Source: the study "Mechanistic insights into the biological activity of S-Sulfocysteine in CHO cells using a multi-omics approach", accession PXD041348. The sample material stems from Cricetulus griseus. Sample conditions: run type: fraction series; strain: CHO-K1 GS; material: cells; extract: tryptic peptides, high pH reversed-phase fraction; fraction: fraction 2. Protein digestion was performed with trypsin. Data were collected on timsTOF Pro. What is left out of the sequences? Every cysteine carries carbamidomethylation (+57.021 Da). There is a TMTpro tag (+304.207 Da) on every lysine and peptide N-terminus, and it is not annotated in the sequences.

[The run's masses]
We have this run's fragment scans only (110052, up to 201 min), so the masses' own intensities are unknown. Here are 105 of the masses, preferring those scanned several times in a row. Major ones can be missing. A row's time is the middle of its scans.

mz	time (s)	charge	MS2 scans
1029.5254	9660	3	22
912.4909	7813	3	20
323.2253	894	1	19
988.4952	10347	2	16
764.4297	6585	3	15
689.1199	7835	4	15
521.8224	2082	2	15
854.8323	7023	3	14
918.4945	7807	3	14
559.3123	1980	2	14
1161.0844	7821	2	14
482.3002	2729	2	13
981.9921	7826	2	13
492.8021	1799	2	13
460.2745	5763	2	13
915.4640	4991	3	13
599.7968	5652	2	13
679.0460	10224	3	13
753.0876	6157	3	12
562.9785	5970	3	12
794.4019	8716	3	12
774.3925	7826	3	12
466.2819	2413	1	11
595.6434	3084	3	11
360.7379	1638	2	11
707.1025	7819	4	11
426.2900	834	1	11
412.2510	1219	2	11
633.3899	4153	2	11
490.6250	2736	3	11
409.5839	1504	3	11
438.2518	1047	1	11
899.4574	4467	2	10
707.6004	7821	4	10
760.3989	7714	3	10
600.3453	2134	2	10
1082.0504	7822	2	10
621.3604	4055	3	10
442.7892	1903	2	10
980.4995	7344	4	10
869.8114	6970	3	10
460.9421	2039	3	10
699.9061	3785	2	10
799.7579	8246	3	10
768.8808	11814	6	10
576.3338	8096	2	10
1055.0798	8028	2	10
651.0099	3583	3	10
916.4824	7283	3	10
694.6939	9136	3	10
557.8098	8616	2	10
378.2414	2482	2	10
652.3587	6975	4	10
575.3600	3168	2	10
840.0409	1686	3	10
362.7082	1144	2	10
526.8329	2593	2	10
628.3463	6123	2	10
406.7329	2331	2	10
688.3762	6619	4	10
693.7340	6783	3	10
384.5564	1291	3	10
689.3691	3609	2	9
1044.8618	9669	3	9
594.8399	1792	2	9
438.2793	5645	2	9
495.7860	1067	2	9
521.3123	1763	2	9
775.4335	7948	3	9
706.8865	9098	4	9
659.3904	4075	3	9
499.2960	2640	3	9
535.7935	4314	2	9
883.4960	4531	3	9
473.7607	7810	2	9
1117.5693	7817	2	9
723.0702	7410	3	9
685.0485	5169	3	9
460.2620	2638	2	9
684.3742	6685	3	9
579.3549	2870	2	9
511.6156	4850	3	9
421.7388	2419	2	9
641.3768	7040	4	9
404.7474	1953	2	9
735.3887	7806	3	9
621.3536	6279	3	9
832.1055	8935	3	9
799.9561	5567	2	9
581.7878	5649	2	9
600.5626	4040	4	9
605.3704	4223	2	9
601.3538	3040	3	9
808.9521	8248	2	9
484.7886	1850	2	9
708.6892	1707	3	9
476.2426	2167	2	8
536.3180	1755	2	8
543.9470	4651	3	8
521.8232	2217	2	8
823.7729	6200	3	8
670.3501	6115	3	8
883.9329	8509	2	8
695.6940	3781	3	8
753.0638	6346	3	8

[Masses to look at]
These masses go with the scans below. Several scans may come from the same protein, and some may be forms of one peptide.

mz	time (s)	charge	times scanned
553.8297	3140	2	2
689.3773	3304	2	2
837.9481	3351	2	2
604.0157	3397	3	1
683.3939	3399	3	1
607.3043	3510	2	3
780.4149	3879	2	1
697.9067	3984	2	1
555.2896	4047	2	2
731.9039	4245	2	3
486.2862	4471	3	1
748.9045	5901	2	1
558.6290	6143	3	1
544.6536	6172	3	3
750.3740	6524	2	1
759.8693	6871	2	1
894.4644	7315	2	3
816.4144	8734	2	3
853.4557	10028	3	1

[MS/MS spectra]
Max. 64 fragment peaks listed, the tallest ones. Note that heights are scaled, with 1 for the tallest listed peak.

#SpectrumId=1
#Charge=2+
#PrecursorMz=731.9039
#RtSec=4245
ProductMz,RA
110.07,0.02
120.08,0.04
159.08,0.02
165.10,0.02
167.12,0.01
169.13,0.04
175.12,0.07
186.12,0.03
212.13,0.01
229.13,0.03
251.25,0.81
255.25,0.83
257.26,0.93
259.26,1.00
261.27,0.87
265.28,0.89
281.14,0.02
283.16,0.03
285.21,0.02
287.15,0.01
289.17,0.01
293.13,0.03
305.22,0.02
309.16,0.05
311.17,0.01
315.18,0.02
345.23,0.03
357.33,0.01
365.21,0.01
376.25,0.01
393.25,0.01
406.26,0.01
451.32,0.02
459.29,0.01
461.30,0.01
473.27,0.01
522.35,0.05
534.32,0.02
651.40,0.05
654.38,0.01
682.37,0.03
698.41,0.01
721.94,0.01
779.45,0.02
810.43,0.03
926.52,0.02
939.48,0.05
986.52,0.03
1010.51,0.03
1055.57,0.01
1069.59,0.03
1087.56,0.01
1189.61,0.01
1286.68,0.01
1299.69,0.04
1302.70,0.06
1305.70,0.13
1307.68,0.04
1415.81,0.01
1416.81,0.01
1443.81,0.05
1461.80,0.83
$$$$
Proposed sequence: ATGPVMEQAVR (confidence 0.90)
Protein: Probable ATP-dependent RNA helicase DDX56 (Ddx56, G3HMB1)
Marked peaks:
y1 175.12
y3 345.23
b1 376.25
b2-H2O 459.29
b3 534.32
y9 986.52
y10 1087.56
b9 1189.61
Likely co-fragmented peptide: TEFQEAK (2+, m/z 730.91): y1 451.32, y2 522.35, y3 651.40, b3 682.37, b4 810.43, y5 926.52, b5 939.48, b6 1010.51, y6 1055.57

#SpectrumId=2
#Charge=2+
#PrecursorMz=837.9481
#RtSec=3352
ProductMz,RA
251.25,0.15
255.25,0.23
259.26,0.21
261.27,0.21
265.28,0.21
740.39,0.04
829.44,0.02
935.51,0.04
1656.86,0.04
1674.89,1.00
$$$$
Proposed sequence: YGTNPSNGEK (confidence 0.60); else something unlisted (confidence 0.40)
Protein: RING-type E3 ubiquitin-protein ligase PPIL2 (Ppil2, G3HFY4), if the peptide is right
Marked peaks:
b4 740.39
precursor-NH3++ 829.44
y6 935.51
precursor 1674.89

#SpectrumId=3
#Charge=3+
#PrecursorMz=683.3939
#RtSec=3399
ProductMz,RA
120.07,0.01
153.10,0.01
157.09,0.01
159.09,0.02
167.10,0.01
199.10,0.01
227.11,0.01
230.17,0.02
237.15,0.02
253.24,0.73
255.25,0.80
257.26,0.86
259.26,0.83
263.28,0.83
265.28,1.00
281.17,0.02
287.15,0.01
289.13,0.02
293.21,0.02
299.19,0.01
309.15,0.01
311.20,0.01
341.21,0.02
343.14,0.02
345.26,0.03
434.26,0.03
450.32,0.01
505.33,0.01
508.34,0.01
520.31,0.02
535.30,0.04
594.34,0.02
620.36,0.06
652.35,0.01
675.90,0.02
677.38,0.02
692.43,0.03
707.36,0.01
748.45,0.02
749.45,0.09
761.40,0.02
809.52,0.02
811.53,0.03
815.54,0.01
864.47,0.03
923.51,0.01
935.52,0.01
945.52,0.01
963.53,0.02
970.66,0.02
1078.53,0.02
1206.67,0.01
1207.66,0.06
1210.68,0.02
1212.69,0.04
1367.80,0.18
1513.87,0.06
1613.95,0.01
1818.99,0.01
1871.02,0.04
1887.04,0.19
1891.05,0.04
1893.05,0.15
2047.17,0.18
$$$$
Proposed sequence: ETPETTDSKK (confidence 0.90)
Protein: 17S U2 SnRNP complex component HTATSF1 (Htatsf1, A0A9J7K1F7)
Marked peaks:
b1 434.26
b2 535.30
y8-H2O++ 748.45
b4 761.40
y3 970.66
b7 1078.53
y8 1513.87

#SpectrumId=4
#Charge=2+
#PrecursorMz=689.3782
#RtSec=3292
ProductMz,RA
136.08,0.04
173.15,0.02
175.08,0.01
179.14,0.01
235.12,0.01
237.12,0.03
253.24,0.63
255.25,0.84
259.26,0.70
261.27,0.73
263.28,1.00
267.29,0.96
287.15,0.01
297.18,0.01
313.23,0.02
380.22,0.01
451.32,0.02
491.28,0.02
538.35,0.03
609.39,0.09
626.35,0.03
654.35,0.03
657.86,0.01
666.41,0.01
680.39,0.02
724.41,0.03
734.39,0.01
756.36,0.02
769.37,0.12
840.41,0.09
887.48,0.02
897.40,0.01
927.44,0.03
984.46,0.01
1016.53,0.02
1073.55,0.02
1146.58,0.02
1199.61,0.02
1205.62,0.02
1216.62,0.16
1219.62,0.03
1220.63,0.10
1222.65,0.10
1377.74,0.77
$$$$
Proposed sequence: GEYDASK (confidence 0.90)
Protein: 17S U2 SnRNP complex component HTATSF1 (Htatsf1, A0A9J7K1F7)
Marked peaks:
Imm-Y 136.08
y1 451.32
b2 491.28
y2 538.35
y3 609.39
a3 626.35
b3 654.35
y4 724.41
b4 769.37
b5 840.41
y5 887.48
b6 927.44
y6 1016.53
precursor 1377.74

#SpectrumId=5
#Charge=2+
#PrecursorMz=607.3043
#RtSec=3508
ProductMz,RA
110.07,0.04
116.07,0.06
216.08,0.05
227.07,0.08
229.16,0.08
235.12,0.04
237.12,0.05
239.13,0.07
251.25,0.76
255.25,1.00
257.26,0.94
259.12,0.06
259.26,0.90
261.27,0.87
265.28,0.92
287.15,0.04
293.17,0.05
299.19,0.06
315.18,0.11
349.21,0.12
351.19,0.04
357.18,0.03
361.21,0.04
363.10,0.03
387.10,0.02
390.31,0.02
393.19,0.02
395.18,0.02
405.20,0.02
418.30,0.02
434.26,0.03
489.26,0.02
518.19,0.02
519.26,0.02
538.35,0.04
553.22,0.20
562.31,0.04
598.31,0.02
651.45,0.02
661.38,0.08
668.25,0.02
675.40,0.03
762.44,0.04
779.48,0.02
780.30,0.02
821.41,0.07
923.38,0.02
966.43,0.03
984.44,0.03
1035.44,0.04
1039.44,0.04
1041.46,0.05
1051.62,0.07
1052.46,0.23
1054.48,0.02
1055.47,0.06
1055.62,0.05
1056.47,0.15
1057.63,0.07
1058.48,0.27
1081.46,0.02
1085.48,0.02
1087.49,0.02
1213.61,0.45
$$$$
Proposed sequence: LQDCMSR (confidence 0.90)
Protein: Exosome complex component RRP43 (Exosc8, A0A9J7F922)
Marked peaks:
a1 390.31
y3 393.19
b1 418.30
y4 553.22
b3 661.38
y5 668.25
b4 821.41

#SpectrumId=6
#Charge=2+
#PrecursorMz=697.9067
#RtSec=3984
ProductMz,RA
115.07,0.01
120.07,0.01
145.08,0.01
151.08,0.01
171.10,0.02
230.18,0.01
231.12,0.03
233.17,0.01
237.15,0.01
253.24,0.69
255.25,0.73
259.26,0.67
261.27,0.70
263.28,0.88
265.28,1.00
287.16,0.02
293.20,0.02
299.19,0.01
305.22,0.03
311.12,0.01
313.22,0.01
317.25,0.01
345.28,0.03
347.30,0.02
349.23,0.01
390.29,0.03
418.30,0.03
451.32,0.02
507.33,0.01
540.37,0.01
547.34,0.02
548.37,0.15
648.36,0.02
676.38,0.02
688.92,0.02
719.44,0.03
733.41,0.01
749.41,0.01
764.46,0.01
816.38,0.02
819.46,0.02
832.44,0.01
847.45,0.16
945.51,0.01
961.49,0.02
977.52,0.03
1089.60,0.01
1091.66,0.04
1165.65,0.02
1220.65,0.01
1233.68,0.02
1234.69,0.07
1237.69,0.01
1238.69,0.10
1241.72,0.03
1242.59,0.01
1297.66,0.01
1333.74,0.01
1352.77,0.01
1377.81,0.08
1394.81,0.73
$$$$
Proposed sequence: LEEGNPK (confidence 0.90)
Protein: 17S U2 SnRNP complex component HTATSF1 (Htatsf1, A0A9J7K1F7)
Marked peaks:
b1 418.30
y1 451.32
b2 547.34
y2 548.37
b3 676.38
y4 719.44
b4 733.41
a5 819.46
b5 847.45
y6 977.52
precursor 1394.81

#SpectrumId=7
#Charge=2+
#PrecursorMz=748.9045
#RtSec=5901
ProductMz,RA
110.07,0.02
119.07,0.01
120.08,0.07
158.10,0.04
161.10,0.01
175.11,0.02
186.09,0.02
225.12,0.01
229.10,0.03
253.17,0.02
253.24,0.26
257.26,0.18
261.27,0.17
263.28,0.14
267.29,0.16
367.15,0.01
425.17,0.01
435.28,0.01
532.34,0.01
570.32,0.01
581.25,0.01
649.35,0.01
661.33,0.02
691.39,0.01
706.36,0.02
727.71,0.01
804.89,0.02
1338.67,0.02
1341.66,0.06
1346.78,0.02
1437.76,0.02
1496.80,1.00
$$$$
Proposed sequence: SEQGINEFLR (confidence 0.75); else something unlisted (confidence 0.25)
Protein: Protein disulfide-isomerase A6 (Pdia6, A0A8C2MCQ6), if the peptide is right
Marked peaks:
Imm-F 120.08
y1-NH3 158.10
y3 435.28
b3 649.35
y5-NH3 661.33
b4 706.36
precursor 1496.80

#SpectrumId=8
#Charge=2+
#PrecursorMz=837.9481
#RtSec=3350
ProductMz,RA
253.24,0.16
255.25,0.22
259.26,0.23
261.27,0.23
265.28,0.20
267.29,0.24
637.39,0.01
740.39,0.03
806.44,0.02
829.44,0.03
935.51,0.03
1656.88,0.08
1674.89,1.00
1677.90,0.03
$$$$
Proposed sequence: YGTNPSNGEK (confidence 0.60); else something unlisted (confidence 0.40)
Protein: RING-type E3 ubiquitin-protein ligase PPIL2 (Ppil2, G3HFY4), if the peptide is right
Marked peaks:
y3 637.39
b4 740.39
precursor-NH3++ 829.44
y6 935.51
precursor 1674.89

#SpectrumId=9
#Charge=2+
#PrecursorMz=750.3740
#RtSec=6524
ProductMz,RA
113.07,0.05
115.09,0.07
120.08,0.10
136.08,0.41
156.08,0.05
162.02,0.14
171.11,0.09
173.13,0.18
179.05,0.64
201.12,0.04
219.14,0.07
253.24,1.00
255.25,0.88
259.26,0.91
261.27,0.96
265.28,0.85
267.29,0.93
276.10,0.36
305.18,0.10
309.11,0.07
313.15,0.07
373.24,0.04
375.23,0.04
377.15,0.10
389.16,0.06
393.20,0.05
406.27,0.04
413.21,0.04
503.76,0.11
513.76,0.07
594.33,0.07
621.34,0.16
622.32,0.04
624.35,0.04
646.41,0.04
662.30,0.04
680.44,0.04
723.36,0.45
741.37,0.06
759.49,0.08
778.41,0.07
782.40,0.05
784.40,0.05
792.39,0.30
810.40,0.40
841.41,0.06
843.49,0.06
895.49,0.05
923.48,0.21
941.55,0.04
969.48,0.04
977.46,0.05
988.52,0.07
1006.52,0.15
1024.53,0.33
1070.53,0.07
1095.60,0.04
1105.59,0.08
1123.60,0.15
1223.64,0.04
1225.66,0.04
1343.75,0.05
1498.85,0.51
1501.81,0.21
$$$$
Proposed sequence: TGMESLTVTPC (confidence 0.99)
Protein: RNA helicase (H671_1g3327, A0A061II28)
Marked peaks:
y1 179.05
y2 276.10
y3 377.15
b1 406.27
b3 594.33
b4 723.36
precursor-H2O++ 741.37
a5 782.40
b5-H2O 792.39
b5 810.40
a6 895.49
b6 923.48
b7-H2O 1006.52
b7 1024.53
a8 1095.60
b8-H2O 1105.59
b8 1123.60

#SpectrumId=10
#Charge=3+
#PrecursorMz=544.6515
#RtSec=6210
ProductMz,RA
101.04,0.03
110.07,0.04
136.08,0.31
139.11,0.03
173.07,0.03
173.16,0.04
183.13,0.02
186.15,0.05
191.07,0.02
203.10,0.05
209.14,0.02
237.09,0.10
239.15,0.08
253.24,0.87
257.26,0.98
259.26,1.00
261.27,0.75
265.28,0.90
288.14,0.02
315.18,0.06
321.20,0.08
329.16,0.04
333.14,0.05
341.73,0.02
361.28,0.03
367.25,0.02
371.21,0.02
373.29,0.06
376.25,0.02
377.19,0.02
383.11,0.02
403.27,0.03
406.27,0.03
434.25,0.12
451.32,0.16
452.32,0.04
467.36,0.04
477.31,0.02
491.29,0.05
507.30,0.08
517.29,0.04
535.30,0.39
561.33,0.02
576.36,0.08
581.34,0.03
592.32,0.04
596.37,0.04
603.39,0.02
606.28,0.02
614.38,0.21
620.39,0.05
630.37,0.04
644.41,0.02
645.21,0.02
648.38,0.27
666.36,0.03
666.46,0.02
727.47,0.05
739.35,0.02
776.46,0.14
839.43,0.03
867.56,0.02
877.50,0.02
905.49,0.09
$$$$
Proposed sequence: ETLQELYK (confidence 0.99)
Protein: RING-type E3 ubiquitin-protein ligase PPIL2 (Ppil2, G3HFY4)
Marked peaks:
Imm-Y 136.08
a1 406.27
b1 434.25
y1 451.32
a2 507.30
b2-H2O 517.29
b2 535.30
y2-H2O 596.37
y2 614.38
a3 620.39
b3-H2O 630.37
b3 648.38
y3 727.47
b4 776.46
b5 905.49

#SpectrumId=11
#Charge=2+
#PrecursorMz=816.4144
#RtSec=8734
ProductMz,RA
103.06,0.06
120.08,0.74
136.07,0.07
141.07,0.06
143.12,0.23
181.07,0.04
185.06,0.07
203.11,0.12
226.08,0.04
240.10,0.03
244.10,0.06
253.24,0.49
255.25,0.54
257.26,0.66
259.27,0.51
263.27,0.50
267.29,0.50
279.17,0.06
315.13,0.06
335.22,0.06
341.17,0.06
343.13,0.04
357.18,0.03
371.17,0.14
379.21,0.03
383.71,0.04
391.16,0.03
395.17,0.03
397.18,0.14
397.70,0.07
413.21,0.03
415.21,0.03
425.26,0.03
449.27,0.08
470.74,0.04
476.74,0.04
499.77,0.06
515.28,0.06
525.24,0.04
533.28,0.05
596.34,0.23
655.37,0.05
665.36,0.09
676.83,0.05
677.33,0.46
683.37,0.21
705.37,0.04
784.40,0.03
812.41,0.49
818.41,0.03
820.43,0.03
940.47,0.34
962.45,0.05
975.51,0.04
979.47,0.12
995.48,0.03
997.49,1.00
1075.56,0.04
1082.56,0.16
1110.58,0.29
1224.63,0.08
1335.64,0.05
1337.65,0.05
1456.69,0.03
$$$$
Proposed sequence: GSFSEQGINEFL (confidence 0.99)
Protein: Protein disulfide-isomerase A6 (Pdia6, A0A8C2MCQ6)
Marked peaks:
Imm-F 120.08
y2 279.17
internal-EQG 315.13
internal-NEF 391.16
b2 449.27
b3 596.34
b4-H2O 665.36
b4 683.37
b5 812.41
y7 820.43
b6 940.47
b7-H2O 979.47
b7 997.49
b8 1110.58
b9 1224.63
b10-H2O 1335.64

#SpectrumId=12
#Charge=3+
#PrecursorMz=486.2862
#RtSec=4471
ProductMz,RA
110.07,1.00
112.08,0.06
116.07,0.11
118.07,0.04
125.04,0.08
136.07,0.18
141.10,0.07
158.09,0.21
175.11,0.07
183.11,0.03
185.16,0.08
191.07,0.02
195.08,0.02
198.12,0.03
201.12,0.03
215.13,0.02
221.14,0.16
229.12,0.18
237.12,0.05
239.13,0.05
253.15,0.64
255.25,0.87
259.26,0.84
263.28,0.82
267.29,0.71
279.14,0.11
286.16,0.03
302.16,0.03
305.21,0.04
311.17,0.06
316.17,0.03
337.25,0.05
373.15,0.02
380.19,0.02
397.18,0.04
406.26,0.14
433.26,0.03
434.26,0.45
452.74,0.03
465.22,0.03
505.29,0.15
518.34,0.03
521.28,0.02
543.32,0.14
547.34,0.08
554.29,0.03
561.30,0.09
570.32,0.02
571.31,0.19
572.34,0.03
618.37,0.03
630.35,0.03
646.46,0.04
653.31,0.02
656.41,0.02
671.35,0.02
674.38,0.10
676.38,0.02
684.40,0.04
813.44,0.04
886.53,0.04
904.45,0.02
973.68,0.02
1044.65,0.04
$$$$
Proposed sequence: EHLVLVETGR (confidence 0.95)
Protein: Arf-GAP with Rho-GAP domain, ANK repeat and PH domain-containing protein 3 (Arap3, A0A8C2MQB4)
Marked peaks:
Imm-H 110.07
y1-NH3 158.09
b2++ 286.16
a1 406.26
b1 434.26
a2 543.32
y5 561.30
b2 571.31
a3 656.41
y6 674.38
b3 684.40
y8 886.53

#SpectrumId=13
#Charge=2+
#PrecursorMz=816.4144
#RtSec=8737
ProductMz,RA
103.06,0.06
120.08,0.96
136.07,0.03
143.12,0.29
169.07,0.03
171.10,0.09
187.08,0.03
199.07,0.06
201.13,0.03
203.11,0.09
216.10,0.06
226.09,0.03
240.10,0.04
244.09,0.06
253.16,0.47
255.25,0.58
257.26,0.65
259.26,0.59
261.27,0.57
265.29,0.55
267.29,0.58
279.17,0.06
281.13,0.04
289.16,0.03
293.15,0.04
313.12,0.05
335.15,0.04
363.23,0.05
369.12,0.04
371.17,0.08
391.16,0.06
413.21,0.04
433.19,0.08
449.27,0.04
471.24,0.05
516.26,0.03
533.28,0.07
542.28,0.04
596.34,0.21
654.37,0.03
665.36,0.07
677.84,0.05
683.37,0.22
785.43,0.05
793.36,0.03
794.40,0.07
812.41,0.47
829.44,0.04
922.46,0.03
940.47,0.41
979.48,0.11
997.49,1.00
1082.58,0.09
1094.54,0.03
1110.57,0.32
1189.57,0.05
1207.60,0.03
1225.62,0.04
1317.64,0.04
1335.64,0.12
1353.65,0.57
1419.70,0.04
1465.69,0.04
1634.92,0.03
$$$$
Same precursor as scan 11 and at about the same time. The peaks in common include scan 11's b2, b3, b4, b5, b6, b7, b8 and y2.
Proposed sequence: GSFSEQGINEFL (confidence 0.99)
Protein: Protein disulfide-isomerase A6 (Pdia6, A0A8C2MCQ6)
Marked peaks:
Imm-F 120.08
internal-NE 244.09
y2 279.17
internal-NEF 391.16
internal-QGIN 413.21
b2 449.27
b3 596.34
b4-H2O 665.36
b4 683.37
b5-H2O 794.40
b5 812.41
b6-H2O 922.46
b6 940.47
b7-H2O 979.48
b7 997.49
a8 1082.58
b8 1110.57
b9-NH3 1207.60
b10-H2O 1335.64
b10 1353.65

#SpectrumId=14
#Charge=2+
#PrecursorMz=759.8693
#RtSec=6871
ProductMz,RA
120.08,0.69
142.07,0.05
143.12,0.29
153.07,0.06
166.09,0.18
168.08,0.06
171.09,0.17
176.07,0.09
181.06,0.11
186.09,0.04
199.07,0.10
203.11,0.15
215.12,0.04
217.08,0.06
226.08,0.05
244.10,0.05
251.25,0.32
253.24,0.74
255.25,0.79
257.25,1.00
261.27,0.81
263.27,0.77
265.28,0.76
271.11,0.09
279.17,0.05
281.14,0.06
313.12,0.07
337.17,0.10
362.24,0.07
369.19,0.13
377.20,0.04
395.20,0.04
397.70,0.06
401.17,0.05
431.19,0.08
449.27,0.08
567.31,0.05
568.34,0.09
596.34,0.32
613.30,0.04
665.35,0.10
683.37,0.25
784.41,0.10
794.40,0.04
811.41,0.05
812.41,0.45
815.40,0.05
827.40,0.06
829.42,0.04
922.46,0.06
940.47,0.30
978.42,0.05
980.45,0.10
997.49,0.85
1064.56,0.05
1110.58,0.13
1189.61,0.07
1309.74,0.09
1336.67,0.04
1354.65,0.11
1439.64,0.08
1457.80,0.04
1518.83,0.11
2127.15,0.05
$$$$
Compared with scan 11, this peptide measures about 113.09 Da lighter. Recurring here: that scan's b2, b3, b4, b5, b6, b7 and b8. Moved by the same mass: scan 11's y2 to 166.09 (y1 here).
Proposed sequence: GSFSEQGINEF (confidence 0.99)
Protein: Protein disulfide-isomerase A6 (Pdia6, A0A8C2MCQ6)
Marked peaks:
Imm-F 120.08
y1 166.09
b2 449.27
a3 568.34
b3 596.34
b4-H2O 665.35
b4 683.37
a5 784.41
b5-H2O 794.40
b5 812.41
b6-H2O 922.46
b6 940.47
b7-NH3 980.45
b7 997.49
b8 1110.58

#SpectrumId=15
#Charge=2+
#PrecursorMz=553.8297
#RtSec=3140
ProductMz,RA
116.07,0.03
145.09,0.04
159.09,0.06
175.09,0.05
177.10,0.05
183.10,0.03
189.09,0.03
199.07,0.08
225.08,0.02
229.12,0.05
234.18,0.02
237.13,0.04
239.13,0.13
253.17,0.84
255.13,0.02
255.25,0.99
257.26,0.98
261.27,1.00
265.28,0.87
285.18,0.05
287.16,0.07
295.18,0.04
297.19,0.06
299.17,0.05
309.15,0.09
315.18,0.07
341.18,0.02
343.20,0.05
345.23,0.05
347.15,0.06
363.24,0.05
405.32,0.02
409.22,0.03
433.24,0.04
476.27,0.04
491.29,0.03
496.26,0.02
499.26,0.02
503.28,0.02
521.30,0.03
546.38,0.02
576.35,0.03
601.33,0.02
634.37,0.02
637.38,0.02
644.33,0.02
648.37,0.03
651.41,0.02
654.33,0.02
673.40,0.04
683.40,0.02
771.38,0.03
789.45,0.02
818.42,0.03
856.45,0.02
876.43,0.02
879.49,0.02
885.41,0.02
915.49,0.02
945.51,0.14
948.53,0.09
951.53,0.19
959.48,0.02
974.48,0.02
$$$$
Proposed sequence: ESIQAVR (confidence 0.30); else something unlisted (confidence 0.70)
Protein: RNA helicase (H671_1g3327, A0A061II28), if the peptide is right
Marked peaks:
y3 345.23
b2-H2O 503.28
b2 521.30
b3 634.37
y6 673.40
b6-NH3 915.49

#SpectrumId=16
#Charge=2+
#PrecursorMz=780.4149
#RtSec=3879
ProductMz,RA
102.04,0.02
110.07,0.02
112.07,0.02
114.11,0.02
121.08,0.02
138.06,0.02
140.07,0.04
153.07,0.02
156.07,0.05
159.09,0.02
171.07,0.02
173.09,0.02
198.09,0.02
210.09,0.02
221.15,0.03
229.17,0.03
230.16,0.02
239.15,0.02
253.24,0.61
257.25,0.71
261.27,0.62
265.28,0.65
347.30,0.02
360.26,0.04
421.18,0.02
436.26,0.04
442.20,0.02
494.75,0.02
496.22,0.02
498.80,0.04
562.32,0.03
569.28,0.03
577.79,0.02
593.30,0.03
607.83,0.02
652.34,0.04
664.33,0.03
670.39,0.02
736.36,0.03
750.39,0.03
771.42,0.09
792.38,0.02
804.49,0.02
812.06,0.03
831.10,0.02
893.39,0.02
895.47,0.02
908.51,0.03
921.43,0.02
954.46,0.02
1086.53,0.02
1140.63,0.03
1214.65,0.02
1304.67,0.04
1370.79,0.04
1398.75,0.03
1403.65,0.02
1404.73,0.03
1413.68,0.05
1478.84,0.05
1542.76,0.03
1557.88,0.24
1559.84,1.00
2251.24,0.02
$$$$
Proposed sequence: not identified

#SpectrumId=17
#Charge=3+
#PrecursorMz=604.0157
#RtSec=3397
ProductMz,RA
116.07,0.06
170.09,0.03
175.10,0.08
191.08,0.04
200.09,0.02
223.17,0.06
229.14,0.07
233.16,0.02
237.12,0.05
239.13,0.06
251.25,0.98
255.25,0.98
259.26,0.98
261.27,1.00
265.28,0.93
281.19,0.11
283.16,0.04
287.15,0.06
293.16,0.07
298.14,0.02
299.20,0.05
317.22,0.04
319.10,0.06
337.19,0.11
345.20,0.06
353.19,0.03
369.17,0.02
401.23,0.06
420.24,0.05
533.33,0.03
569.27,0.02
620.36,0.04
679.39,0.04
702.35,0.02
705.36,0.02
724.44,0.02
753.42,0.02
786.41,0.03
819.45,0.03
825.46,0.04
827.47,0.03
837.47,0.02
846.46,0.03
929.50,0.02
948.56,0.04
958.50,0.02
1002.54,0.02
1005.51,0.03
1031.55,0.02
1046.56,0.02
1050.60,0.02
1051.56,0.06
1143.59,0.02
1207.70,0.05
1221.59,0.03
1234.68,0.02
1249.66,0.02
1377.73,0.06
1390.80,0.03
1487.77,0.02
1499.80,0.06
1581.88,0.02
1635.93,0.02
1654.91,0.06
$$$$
Proposed sequence: DLSSRPAEAQK (confidence 0.90)
Protein: RNA helicase (H671_1g3327, A0A061II28)
Marked peaks:
b1 420.24
b2 533.33
b3 620.36
b5-NH3 846.46
b8-NH3 1143.59
y10 1390.80

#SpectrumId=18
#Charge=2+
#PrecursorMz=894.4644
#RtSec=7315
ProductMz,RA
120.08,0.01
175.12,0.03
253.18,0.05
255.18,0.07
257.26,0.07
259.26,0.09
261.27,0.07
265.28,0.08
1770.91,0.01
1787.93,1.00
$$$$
Proposed sequence: GSFSEQGINEFLR (confidence 0.60); else something unlisted (confidence 0.40)
Protein: Protein disulfide-isomerase A6 (Pdia6, A0A8C2MCQ6), if the peptide is right
Marked peaks:
Imm-F 120.08
y1 175.12
precursor 1787.93

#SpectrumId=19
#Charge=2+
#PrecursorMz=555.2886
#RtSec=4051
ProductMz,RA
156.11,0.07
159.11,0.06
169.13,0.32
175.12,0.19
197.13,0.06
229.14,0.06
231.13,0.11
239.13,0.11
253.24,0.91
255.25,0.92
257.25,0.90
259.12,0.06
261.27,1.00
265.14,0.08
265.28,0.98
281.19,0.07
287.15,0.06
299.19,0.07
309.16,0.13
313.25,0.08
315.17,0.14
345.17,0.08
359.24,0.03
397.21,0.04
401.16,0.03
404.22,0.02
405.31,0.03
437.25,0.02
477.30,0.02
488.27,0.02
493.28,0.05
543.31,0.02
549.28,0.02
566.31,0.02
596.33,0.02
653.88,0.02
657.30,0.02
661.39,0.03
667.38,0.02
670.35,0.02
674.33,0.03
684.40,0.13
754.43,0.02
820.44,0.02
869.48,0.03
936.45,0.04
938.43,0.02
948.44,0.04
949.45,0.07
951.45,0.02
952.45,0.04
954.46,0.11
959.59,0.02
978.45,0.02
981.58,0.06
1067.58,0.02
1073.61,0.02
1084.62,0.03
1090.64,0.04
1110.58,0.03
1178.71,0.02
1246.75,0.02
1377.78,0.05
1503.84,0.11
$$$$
Proposed sequence: unidentified

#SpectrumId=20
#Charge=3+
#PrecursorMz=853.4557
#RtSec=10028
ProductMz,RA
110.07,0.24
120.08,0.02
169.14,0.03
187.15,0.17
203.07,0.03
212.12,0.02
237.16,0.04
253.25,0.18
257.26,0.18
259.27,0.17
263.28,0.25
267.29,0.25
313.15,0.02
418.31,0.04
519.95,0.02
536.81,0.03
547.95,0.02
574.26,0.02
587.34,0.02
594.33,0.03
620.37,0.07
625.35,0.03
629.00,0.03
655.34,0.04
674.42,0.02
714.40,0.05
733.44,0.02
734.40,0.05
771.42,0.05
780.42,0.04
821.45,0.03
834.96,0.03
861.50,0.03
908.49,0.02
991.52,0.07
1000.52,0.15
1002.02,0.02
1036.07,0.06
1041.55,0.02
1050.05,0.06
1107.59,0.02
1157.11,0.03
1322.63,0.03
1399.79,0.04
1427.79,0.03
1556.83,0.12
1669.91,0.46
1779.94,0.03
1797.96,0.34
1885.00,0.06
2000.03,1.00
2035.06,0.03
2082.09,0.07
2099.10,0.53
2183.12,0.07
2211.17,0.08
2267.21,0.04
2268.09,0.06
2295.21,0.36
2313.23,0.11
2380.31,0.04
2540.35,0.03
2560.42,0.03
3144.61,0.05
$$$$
Proposed sequence: LSDLQTQLSHEIQSDVLTIN (confidence 0.99)
Protein: DNA-directed RNA polymerase II subunit RPB3 (Polr2c, G3I3K9)
Marked peaks:
Imm-H 110.07
internal-SD 203.07
b3 620.37
b10++ 714.40
b4 733.44
b5 861.50
b15-H2O++ 991.52
b15++ 1000.52
b16-NH3++ 1041.55
b16++ 1050.05
b18++ 1157.11
a10 1399.79
b10 1427.79
b11 1556.83
b12 1669.91
b13-H2O 1779.94
b13 1797.96
b14 1885.00
b15 2000.03
b16-NH3 2082.09
b16 2099.10
b18-H2O 2295.21
b18 2313.23

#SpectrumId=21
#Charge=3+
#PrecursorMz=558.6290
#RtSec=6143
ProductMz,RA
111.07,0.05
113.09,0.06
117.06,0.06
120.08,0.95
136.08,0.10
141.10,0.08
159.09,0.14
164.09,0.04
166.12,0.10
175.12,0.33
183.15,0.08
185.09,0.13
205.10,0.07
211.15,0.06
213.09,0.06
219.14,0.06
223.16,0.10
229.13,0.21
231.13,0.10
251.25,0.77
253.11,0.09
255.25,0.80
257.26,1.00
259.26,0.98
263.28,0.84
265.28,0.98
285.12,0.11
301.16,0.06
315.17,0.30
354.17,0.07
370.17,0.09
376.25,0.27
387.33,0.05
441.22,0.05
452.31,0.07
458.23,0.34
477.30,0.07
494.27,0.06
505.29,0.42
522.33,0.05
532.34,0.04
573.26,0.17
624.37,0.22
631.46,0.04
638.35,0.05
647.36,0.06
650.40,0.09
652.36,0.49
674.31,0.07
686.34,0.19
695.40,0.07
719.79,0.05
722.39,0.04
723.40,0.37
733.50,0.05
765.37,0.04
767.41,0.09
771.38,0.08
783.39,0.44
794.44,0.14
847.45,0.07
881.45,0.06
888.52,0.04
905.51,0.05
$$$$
Proposed sequence: AEFAAPPLDAPDR (confidence 0.99)
Protein: Exosome complex component RRP43 (Exosc8, A0A9J7F922)
Marked peaks:
Imm-F 120.08
y3-NH3 370.17
b1 376.25
y4 458.23
a2 477.30
b2 505.29
y5 573.26
a3 624.37
b3 652.36
y6 686.34
a4 695.40
b4 723.40
y7 783.39
b5 794.44

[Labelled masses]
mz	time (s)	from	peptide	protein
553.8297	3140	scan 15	ESIQAVR (only a guess)	RNA helicase (A0A061II28), if the peptide is right
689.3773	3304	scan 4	GEYDASK	Htatsf1
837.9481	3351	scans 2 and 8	YGTNPSNGEK (uncertain)	Ppil2, if the peptide is right
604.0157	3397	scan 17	DLSSRPAEAQK	RNA helicase (A0A061II28)
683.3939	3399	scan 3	ETPETTDSKK	Htatsf1
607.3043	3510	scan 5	LQDCMSR	Exosc8
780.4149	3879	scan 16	unknown	-
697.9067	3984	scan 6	LEEGNPK	Htatsf1
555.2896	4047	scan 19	unknown	-
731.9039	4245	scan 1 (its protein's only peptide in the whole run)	ATGPVMEQAVR	Ddx56 (rests on one peptide)
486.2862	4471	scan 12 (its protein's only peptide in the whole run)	EHLVLVETGR	Arap3 (rests on one peptide)
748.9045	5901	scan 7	SEQGINEFLR (uncertain)	Pdia6, if the peptide is right
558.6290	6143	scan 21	AEFAAPPLDAPDR	Exosc8
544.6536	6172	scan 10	ETLQELYK	Ppil2
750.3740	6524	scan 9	TGMESLTVTPC	RNA helicase (A0A061II28)
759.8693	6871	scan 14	GSFSEQGINEF	Pdia6
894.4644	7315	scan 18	GSFSEQGINEFLR (uncertain)	Pdia6, if the peptide is right
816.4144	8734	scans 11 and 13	GSFSEQGINEFL	Pdia6
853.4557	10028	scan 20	LSDLQTQLSHEIQSDVLTIN	Polr2c

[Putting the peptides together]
- Scans 3, 4 and 6: 3 peptides of 17S U2 SnRNP complex component HTATSF1 (Htatsf1, A0A9J7K1F7). These scans cover residues 105-114, 223-229 and 509-515 of its 788 residues.
- Scans 5 and 21: 2 peptides of Exosome complex component RRP43 (Exosc8, A0A9J7F922). These scans cover residues 64-76 and 252-258 of its 280 residues.
- Scans 9 and 17: 2 peptides of RNA helicase (H671_1g3327, A0A061II28). These scans cover residues 180-190 and 832-842 of its 1169 residues. Scan 15 may belong here too.
- Scans 11, 13 and 14: 2 peptides of Protein disulfide-isomerase A6 (Pdia6, A0A8C2MCQ6). These scans cover residues 379-390 of its 445 residues. Scans 7 and 18 may belong here too.